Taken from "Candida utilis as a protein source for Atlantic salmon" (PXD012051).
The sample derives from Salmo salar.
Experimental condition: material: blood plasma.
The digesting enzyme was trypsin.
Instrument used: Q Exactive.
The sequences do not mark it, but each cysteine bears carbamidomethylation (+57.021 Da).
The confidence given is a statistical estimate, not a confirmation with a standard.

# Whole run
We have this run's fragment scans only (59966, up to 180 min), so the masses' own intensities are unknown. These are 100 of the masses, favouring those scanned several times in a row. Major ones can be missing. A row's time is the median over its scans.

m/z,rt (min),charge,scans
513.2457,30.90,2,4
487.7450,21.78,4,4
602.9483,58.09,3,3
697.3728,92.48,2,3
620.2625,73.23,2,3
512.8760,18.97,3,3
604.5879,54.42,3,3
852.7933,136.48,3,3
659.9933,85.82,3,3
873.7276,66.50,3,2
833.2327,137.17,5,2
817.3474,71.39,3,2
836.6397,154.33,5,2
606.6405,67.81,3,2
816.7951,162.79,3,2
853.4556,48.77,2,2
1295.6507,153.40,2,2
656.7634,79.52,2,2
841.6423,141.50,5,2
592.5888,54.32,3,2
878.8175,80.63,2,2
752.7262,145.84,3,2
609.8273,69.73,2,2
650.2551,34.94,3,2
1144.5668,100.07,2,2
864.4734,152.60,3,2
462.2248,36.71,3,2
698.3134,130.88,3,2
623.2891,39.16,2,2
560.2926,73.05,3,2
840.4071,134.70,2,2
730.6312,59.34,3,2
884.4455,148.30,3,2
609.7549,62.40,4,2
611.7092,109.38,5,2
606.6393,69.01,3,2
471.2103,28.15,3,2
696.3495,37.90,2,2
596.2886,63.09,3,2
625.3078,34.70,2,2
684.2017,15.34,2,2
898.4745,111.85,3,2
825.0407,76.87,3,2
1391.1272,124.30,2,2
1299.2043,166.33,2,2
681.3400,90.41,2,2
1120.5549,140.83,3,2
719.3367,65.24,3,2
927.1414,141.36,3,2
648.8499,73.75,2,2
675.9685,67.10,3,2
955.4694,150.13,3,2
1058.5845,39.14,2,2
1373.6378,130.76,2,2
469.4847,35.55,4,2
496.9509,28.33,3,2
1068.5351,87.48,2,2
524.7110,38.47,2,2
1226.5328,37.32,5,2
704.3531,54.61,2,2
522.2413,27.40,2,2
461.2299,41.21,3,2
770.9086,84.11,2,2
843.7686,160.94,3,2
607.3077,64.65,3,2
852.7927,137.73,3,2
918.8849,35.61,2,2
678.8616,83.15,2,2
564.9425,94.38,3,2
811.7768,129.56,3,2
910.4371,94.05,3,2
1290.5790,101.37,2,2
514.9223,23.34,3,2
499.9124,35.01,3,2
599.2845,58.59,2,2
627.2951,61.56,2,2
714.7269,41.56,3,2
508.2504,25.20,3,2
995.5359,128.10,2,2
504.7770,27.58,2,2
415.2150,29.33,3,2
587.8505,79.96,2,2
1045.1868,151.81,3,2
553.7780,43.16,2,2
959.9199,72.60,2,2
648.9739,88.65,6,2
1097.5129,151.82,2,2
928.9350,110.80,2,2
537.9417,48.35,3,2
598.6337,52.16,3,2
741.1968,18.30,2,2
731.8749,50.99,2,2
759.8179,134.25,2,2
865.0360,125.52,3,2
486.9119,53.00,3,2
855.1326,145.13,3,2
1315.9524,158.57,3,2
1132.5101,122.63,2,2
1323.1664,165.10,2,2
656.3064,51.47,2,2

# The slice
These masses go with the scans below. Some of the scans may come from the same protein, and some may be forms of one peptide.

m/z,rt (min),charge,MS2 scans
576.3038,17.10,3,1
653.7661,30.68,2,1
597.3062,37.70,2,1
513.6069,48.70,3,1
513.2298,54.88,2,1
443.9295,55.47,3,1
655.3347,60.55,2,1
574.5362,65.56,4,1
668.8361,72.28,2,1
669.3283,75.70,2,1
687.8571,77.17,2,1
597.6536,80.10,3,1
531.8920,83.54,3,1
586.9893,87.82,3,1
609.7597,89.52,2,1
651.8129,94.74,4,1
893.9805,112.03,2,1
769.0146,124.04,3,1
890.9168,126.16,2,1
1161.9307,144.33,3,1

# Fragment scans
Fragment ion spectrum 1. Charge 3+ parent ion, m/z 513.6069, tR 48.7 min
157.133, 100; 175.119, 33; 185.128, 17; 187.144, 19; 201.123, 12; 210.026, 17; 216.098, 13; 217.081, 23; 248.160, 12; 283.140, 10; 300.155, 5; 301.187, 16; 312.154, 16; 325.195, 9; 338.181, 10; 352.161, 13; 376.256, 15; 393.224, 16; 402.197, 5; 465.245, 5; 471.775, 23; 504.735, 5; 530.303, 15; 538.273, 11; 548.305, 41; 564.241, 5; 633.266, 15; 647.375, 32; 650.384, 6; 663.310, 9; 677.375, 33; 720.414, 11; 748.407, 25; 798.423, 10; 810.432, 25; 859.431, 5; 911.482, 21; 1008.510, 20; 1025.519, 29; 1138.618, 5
Peak annotations:
157.133	a2
185.128	b2
216.098	internal NT
217.081	internal DT
248.160	y2
300.155	b3
376.256	y3
402.197	internal GDKT
548.305	y5
647.375	y6
810.432	y7
911.482	y8
1008.510	y9-NH3
1025.519	y9
1138.618	y10
Proposed sequence: AIDTINTYVGDKTK
Reliability: 99%
Close rivals: n/a

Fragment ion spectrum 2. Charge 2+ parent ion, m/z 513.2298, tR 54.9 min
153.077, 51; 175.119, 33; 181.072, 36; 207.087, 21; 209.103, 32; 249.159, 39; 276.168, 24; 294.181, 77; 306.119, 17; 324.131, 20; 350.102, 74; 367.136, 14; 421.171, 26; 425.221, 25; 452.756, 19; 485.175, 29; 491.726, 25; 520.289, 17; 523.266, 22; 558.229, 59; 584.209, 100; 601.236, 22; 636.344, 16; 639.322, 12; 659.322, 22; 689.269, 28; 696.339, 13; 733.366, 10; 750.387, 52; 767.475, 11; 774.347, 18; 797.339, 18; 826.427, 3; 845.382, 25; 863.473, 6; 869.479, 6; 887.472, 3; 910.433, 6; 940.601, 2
Peak annotations:
153.077	a1
181.072	b1
276.168	y2-H2O
294.181	y2
367.136	b3
421.171	internal ADYA
425.221	y3
601.236	b5
659.322	y5
774.347	y6
845.382	y7
Proposed sequence: [Carbamyl]-HADYAMFK
Reliability: 90%
Close rivals: n/a

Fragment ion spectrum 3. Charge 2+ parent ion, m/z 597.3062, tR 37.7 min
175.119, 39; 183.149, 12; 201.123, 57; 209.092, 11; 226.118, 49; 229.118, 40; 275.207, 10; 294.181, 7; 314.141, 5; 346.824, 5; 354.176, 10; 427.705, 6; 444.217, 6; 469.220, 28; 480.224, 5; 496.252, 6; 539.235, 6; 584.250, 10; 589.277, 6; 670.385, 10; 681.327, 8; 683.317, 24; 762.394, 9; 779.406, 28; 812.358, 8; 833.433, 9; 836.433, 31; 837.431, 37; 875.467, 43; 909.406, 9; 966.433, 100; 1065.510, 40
Peak annotations:
175.119	y1
469.220	y3
584.250	y4
683.317	y5
812.358	y6
909.406	y7
966.433	y8
1065.510	y9
Proposed sequence: KVGPEVDMYR
Reliability: 99%
Close rivals: n/a

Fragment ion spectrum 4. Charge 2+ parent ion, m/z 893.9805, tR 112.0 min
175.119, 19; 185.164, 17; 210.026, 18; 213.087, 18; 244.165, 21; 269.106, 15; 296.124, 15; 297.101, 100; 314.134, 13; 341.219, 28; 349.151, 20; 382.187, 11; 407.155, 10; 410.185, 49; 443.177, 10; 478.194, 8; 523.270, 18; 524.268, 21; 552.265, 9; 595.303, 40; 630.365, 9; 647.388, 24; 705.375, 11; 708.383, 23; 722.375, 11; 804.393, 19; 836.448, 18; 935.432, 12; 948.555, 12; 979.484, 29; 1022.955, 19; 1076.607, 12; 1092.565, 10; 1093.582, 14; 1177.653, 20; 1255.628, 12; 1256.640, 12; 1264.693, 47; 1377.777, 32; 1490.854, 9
Peak annotations:
175.119	y1
269.106	a2
297.101	b2
382.187	a3
410.185	b3
523.270	b4
630.365	y5-NH3
647.388	y5
948.555	y8
1076.607	y9
1177.653	y10
1264.693	y11
1377.777	y12
1490.854	y13
Proposed sequence: [Formyl]-MHLLSTQSTIPYVLR
Reliability: 85%
Close rivals: n/a

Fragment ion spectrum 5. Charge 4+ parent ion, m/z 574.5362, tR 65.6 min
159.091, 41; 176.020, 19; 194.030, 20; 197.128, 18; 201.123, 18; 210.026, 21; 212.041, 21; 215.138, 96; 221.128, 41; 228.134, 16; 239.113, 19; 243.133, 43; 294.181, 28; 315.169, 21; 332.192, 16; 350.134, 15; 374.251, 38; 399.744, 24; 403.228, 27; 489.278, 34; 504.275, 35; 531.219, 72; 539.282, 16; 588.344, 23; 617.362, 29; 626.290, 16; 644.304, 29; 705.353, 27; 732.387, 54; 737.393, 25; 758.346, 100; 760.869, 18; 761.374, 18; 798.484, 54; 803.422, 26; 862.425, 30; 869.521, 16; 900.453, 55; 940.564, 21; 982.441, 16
Peak annotations:
159.091	imm(W)
215.138	a2
243.133	b2
294.181	y2
350.134	internal ADY
531.219	internal TDWQ
705.353	y12++
760.869	y13-NH3++
761.374	y13-NH3++ iso1
862.425	y14++
900.453	b15++
982.441	y8
Proposed sequence: IELTDWQGNKKHADYAMFK
Reliability: 90%
Close rivals: n/a
Likely also present: IGSGLVQEAAPLVDKAR (3+, m/z 575.33): y3 374.251, y4 489.278, y5 588.344, y7 798.484, y8 869.521

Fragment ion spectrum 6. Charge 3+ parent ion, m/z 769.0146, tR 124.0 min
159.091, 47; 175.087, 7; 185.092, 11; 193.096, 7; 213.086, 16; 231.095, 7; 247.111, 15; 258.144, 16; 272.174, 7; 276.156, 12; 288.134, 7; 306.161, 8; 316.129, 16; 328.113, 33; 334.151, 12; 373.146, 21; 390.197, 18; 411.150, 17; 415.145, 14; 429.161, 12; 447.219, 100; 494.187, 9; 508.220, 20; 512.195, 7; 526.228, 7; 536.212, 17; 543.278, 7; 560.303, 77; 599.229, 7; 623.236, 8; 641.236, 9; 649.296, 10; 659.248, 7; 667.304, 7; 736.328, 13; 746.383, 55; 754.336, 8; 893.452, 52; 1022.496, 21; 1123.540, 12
Peak annotations:
159.091	imm(W)
185.092	internal SP
213.086	internal PD
231.095	internal TE
258.144	y2-H2O
276.156	y2
316.129	b3-H2O
328.113	internal PDD
373.146	b4-H2O
390.197	y3
415.145	internal SPDD
429.161	internal PDDT
447.219	y4
536.212	b5-H2O
543.278	y5-NH3
560.303	y5
649.296	b6-H2O
659.248	internal PDDTTE
667.304	b6
736.328	b7-H2O
746.383	y6
754.336	b7
893.452	y7
1022.496	y8
1123.540	y9
Proposed sequence: EGFGYLSPDDTTEFWLGNEK
Reliability: 99%
Close rivals: n/a

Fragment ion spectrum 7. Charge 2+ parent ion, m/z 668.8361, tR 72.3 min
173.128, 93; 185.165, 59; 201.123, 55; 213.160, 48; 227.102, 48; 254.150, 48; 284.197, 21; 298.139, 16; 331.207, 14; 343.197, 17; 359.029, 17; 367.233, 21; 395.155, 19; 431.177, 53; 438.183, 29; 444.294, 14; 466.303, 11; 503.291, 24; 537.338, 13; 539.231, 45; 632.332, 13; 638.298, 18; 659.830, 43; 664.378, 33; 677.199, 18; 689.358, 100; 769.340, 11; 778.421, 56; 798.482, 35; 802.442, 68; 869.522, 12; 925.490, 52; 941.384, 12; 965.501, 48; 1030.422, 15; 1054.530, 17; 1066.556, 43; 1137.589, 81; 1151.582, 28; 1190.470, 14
Peak annotations:
331.207	y3
395.155	b4-NH3
444.294	y4
659.830	prec-H2O++
664.378	y6
778.421	y7
925.490	y8
1054.530	y9
1151.582	y10
Proposed sequence: QGPEFNGYLVGR
Reliability: 99%
Close rivals: n/a

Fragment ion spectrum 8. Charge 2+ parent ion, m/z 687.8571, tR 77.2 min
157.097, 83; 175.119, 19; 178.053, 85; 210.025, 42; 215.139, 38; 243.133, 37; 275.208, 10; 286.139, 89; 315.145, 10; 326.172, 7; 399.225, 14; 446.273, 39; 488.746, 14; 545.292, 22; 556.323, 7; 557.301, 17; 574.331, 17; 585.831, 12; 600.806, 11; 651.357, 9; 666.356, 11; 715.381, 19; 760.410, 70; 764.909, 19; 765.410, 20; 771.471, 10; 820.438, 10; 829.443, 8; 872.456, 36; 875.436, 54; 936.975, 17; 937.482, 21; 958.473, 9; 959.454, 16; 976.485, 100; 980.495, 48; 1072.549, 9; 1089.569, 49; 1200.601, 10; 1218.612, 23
Peak annotations:
157.097	b1
215.139	internal LT
243.133	internal EL
275.208	y2
286.139	b2
315.145	internal WQ
399.225	b3
446.273	y4
488.746	y8++
545.292	y9++
557.301	y5-NH3
574.331	y5
600.806	y10-H2O++
760.410	y6
875.436	y7
958.473	y8-H2O
959.454	y8-NH3
976.485	y8
1072.549	y9-NH3
1089.569	y9
1200.601	y10-H2O
1218.612	y10
Proposed sequence: [Carbamyl]-IELTDWQGNKK
Reliability: 90%
Close rivals: n/a

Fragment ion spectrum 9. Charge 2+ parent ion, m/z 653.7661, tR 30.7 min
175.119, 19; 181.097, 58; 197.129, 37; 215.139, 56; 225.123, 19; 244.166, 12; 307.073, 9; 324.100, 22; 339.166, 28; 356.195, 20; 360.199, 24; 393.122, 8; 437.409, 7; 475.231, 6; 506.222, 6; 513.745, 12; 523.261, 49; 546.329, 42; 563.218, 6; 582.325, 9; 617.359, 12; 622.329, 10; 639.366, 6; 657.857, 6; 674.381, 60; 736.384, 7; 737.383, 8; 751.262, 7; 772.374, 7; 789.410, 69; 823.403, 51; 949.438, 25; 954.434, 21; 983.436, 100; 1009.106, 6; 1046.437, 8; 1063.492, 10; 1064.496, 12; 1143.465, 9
Peak annotations:
175.119	y1
324.100	b2
360.199	y3
523.261	y4
622.329	y5
823.403	y7
983.436	y8
1143.465	y9
Proposed sequence: YCCSNVYGQR
Reliability: 99%
Close rivals: n/a

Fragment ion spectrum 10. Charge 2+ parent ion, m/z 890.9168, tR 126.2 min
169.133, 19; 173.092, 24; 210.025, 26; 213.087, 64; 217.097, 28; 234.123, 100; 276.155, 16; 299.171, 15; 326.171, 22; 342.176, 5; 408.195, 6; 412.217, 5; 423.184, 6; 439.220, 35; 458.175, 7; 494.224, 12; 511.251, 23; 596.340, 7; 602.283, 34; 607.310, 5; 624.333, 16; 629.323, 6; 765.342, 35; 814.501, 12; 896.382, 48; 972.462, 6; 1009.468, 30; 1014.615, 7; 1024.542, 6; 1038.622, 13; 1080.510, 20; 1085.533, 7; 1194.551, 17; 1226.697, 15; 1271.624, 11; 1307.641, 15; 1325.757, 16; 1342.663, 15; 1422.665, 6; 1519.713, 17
Peak annotations:
213.087	internal PD
234.123	a2
276.155	y2
299.171	internal LNA
326.171	internal PDL
408.195	internal LMY
439.220	y3
458.175	internal MYY
511.251	internal PDLNA
602.283	y4
624.333	internal PDLNAL
765.342	y5
896.382	y6
1009.468	y7
1080.510	y8
1194.551	y9
1307.641	y10
1422.665	y11
1519.713	y12
Proposed sequence: NFPDLNALMYYYEK
Reliability: 99%
Close rivals: n/a

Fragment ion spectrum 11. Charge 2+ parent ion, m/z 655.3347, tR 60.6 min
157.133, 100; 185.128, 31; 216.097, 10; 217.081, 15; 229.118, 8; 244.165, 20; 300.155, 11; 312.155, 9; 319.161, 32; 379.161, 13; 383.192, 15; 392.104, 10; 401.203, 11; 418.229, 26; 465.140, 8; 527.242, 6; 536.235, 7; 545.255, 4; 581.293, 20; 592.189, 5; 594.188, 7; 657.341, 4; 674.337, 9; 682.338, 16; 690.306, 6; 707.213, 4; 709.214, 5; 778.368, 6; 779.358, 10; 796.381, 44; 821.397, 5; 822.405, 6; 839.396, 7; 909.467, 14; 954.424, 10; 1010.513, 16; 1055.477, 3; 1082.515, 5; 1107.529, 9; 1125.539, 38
Relative to scan 1, this peptide measures about 229.14 Da lighter. Recurring here: that scan's b2 and b3. Moved by the same mass: that scan's y5 to 319.161 (y3 here), y6 to 418.229 (y4 here), y7 to 581.293 (y5 here), y8 to 682.338 (y6 here), y9 to 796.381 (y7 here).
Peak annotations:
157.133	a2
185.128	b2
216.097	internal NT
217.081	internal DT
229.118	internal ID
300.155	b3
319.161	y3
379.161	internal NTY
383.192	b4-H2O
401.203	b4
418.229	y4
581.293	y5
682.338	y6
778.368	y7-H2O
779.358	y7-NH3
796.381	y7
909.467	y8
1010.513	y9
1107.529	y10-H2O
1125.539	y10
Proposed sequence: AIDTINTYVGDK
Reliability: 99%
Close rivals: n/a

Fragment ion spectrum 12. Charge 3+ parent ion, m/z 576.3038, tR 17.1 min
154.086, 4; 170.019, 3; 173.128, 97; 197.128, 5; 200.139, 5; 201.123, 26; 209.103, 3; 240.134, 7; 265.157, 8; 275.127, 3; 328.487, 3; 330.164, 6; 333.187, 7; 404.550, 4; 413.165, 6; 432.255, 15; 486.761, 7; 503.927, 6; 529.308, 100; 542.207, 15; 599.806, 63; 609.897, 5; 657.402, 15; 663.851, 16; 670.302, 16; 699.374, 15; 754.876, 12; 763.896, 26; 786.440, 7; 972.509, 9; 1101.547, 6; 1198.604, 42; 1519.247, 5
Peak annotations:
173.128	a2
197.128	internal PV
200.139	internal AK
201.123	b2
265.157	b5++
330.164	b3
333.187	y3
413.165	internal PEGE
432.255	y4
486.761	y9++
529.308	b5
542.207	internal PEGEE
599.806	b11++
657.402	y6
663.851	y12++
670.302	internal PEGEEK
699.374	y13++
754.876	y14-H2O++
763.896	y14++
786.440	y7
972.509	y9
1101.547	y10
1198.604	b11
Proposed sequence: TVEAKPEGEEKPVTGR
Reliability: 99%
Close rivals: n/a

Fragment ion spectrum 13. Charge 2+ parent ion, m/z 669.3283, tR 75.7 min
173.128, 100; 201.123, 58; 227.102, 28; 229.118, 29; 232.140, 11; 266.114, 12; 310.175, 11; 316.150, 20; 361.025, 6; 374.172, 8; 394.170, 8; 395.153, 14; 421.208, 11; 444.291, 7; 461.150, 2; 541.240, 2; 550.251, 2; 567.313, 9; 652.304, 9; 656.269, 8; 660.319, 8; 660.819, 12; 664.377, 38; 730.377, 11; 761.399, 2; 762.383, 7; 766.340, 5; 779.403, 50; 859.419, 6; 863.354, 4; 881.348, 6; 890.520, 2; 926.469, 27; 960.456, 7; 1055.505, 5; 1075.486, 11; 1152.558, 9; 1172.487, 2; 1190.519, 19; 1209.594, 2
Relative to scan 7, this peptide measures about 0.98 Da heavier. The peaks in common include that scan's y4 and y6. Moved by the same mass: that scan's y7 to 779.403, y8 to 926.469, y9 to 1055.505, y10 to 1152.558.
Peak annotations:
232.140	y2
266.114	b3-NH3
374.172	internal PEF
394.170	b4-H2O
395.153	b4-NH3
444.291	y4
541.240	b5-H2O
656.269	b6-H2O
660.319	prec-H2O++
660.819	prec-NH3++
664.377	y6
762.383	y7-NH3
779.403	y7
926.469	y8
1055.505	y9
1152.558	y10
1209.594	y11
Proposed sequence: QGPEFN[Deamidated]GYLVGR
Reliability: 99%
Close rivals: n/a

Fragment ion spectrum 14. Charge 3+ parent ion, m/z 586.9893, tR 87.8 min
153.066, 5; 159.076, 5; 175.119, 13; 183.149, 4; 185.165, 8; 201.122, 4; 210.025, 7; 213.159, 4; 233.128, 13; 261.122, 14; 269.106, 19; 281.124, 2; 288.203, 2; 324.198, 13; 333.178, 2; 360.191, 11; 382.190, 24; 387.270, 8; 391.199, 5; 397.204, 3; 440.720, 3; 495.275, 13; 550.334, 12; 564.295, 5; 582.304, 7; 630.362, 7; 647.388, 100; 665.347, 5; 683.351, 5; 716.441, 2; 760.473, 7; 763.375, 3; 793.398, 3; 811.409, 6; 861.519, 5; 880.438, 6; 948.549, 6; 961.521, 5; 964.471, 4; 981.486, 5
Relative to scan 4, the neutral mass is about 28.00 Da lighter. The peaks in common include that scan's y1, y5 and y8. Shifted by that mass: that scan's b2 to 269.106, b3 to 382.190, b4 to 495.275.
Peak annotations:
175.119	y1
185.165	internal VL-CO
201.122	internal LS
213.159	internal VL
233.128	internal PY-CO
261.122	internal PY
269.106	b2
288.203	y2
324.198	y5++
333.178	b6-H2O++
360.191	internal PYV
382.190	b3
387.270	y3
397.204	b7-H2O++
440.720	b8-H2O++
495.275	b4
550.334	y4
564.295	b5-H2O
582.304	b5
630.362	y5-NH3
647.388	y5
665.347	b6-H2O
683.351	b6
760.473	y6
793.398	b7-H2O
811.409	b7
861.519	y7
880.438	b8-H2O
948.549	y8
981.486	b9-H2O
Proposed sequence: MHLLSTQSTIPYVLR
Reliability: 99%
Close rivals: n/a

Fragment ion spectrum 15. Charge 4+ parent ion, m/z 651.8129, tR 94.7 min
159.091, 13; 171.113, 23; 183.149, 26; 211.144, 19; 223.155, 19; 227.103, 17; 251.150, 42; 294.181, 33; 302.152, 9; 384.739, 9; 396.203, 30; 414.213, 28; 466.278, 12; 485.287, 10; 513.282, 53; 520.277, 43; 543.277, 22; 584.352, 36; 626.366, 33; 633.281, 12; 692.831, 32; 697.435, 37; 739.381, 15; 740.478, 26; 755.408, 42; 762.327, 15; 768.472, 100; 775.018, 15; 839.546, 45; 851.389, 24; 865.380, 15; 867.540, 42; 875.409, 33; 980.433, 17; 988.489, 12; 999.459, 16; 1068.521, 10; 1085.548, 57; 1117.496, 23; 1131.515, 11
Peak annotations:
223.155	a2
251.150	b2
294.181	y2
396.203	b3-H2O
414.213	b3
485.287	a4
513.282	b4
520.277	y4
626.366	b5
692.831	y12++
755.408	b6
851.389	y7
980.433	y8
1117.496	y9
Proposed sequence: HLYVLEFSDNPGIHEAMEPEFK as its M+2 isotope
Reliability: 90%
Close rivals: HLYVLEFSDN[Deamidated]PGIHEAMEPEFK as its M+1 isotope (5%)
A deamidated peptide is hard to tell from a heavier isotope of the unmodified one.

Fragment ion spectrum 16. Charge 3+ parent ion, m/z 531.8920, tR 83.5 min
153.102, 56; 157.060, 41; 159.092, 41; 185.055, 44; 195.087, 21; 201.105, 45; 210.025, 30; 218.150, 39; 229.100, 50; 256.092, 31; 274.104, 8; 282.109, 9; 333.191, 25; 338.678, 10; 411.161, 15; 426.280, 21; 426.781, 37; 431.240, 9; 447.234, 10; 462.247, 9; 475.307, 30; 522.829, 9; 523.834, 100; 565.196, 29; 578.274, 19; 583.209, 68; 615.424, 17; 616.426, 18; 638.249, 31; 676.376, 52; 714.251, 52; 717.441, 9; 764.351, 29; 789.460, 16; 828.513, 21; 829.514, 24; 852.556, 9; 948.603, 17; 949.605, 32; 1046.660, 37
Peak annotations: -
Proposed sequence: unassigned

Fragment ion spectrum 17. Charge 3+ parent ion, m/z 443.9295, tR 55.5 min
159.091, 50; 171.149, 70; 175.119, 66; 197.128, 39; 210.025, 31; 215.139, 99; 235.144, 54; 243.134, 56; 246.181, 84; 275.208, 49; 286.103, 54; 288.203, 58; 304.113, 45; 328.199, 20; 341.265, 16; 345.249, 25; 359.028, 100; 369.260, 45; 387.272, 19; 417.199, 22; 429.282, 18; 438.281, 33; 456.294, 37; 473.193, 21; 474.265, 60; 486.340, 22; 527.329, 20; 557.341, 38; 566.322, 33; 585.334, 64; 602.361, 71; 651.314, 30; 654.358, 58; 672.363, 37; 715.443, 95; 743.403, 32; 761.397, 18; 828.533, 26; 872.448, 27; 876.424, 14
Peak annotations:
171.149	a2
175.119	y1
286.103	internal SSE-H2O
288.203	y2
304.113	internal SSE
417.199	internal SSEI
474.265	y4
566.322	y10++
585.334	y5-NH3
602.361	y5
715.443	y6
828.533	y7
Proposed sequence: VVSSEILKGELR
Reliability: 99%
Close rivals: n/a

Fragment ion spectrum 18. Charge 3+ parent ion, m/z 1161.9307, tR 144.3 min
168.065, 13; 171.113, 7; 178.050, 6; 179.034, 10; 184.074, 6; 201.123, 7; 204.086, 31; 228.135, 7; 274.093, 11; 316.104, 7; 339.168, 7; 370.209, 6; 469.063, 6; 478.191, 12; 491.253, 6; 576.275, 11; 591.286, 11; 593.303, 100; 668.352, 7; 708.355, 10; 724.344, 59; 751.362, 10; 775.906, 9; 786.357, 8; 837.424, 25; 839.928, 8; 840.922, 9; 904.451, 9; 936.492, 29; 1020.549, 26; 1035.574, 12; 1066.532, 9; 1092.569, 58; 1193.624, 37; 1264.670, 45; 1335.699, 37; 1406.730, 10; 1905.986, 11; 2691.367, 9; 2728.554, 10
Peak annotations:
171.113	b2
201.123	internal SL
228.135	internal AGV
576.275	y5-NH3
593.303	y5
668.352	b13++
724.344	y6
837.424	y7
839.928	b16++
936.492	y8
1020.549	b10
1035.574	y9
1066.532	b22-NH3++
1092.569	y10
1193.624	y11
1264.670	y12
1335.699	b13
1406.730	y14
1905.986	b19
Proposed sequence: VAVSEVVHQASLDVDEAGVTAAAATGVVLMPFSSR
Reliability: 90%
Close rivals: n/a

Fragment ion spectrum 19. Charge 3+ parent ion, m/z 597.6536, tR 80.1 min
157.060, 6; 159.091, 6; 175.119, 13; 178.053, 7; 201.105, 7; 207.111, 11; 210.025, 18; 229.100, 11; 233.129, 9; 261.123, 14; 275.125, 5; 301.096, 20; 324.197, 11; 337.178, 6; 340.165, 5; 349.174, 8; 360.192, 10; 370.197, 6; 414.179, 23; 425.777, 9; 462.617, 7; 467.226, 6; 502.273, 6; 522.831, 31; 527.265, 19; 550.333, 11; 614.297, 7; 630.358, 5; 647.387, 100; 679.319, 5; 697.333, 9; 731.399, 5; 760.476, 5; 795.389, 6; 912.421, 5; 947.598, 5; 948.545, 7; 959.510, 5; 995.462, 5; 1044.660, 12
Relative to scan 14, the neutral mass is about 31.99 Da heavier. Shared peaks include that scan's y1, y4, y5, y5++, y6 and y8. Moved by the same mass: that scan's b2 to 301.096, b3 to 414.179, b4 to 527.265, b5 to 614.297.
Peak annotations:
175.119	y1
233.129	internal PY-CO
261.123	internal PY
301.096	b2
324.197	y5++
349.174	b6-H2O++
360.192	internal PYV
414.179	b3
527.265	b4
550.333	y4
614.297	b5
630.358	y5-NH3
647.387	y5
697.333	b6-H2O
760.476	y6
912.421	b8-H2O
948.545	y8
Proposed sequence: M[Dioxidation]HLLSTQSTIPYVLR
Reliability: 85%
Close rivals: n/a

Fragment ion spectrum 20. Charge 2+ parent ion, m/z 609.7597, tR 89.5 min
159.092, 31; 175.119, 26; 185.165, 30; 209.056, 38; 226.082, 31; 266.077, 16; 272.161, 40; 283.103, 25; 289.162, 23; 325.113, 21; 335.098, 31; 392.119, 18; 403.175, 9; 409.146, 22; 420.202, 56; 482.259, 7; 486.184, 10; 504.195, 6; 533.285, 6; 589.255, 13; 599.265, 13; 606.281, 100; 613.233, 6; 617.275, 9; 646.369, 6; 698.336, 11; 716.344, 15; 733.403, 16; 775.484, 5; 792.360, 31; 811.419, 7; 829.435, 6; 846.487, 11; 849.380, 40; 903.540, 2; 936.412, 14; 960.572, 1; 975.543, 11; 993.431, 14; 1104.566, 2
Peak annotations:
159.092	imm(W)
175.119	y1
209.056	b2-NH3
226.082	b2
266.077	b3-NH3
283.103	b3
289.162	y2
403.175	y3-NH3
409.146	b5-H2O
420.202	y3
589.255	y4-NH3
606.281	y4
613.233	b6
792.360	y5
849.380	y6
936.412	y7
993.431	y8
Proposed sequence: QD[Dehydrated]GSGWWMNR
Reliability: 90%
Close rivals: n/a

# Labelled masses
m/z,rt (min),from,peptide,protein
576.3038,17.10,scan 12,TVEAKPEGEEKPVTGR,selenop
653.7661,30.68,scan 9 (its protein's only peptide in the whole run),YCCSNVYGQR,shisa10.1 (rests on one peptide)
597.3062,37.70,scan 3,KVGPEVDMYR,fgg
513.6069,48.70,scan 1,AIDTINTYVGDKTK,Thyroxine-binding globulin (A0A1S3PJY5)
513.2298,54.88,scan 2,[Carbamyl]-HADYAMFK,fgg
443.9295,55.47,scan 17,VVSSEILKGELR,apoda.1
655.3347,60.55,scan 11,AIDTINTYVGDK,Thyroxine-binding globulin (A0A1S3PJY5)
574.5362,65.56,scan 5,IELTDWQGNKKHADYAMFK,fgg
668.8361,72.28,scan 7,QGPEFNGYLVGR,CBPN
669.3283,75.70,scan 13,QGPEFN[Deamidated]GYLVGR,CBPN
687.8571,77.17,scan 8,[Carbamyl]-IELTDWQGNKK,fgg
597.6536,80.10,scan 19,M[Dioxidation]HLLSTQSTIPYVLR,fgg
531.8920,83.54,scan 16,unknown,-
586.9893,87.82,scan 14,MHLLSTQSTIPYVLR,fgg
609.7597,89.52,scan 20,QD[Dehydrated]GSGWWMNR,fgg
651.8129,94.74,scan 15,HLYVLEFSDNPGIHEAMEPEFK as its M+2 isotope,CBPN
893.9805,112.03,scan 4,[Formyl]-MHLLSTQSTIPYVLR,fgg
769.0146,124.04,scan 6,EGFGYLSPDDTTEFWLGNEK,fgg
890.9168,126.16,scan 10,NFPDLNALMYYYEK,CBPN
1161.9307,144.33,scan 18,VAVSEVVHQASLDVDEAGVTAAAATGVVLMPFSSR,Thyroxine-binding globulin (A0A1S3PJY5)

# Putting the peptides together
- Scans 1, 11 and 18: 3 peptides of Thyroxine-binding globulin (LOC106585699, A0A1S3PJY5). These scans cover residues 257-270 and 430-464 of its 499 residues.
- Scans 2, 3, 4, 5, 6, 8, 14, 19 and 20: 7 peptides of Fibrinogen gamma chain (fgg, A0A1S3RF10). These scans cover residues 232-294 and 348-357 of its 429 residues.
- Scans 7, 10, 13 and 15: 3 peptides of Carboxypeptidase E (CBPN, B5X1N1). These scans cover residues 63-84, 144-155 and 166-179 of its 448 residues.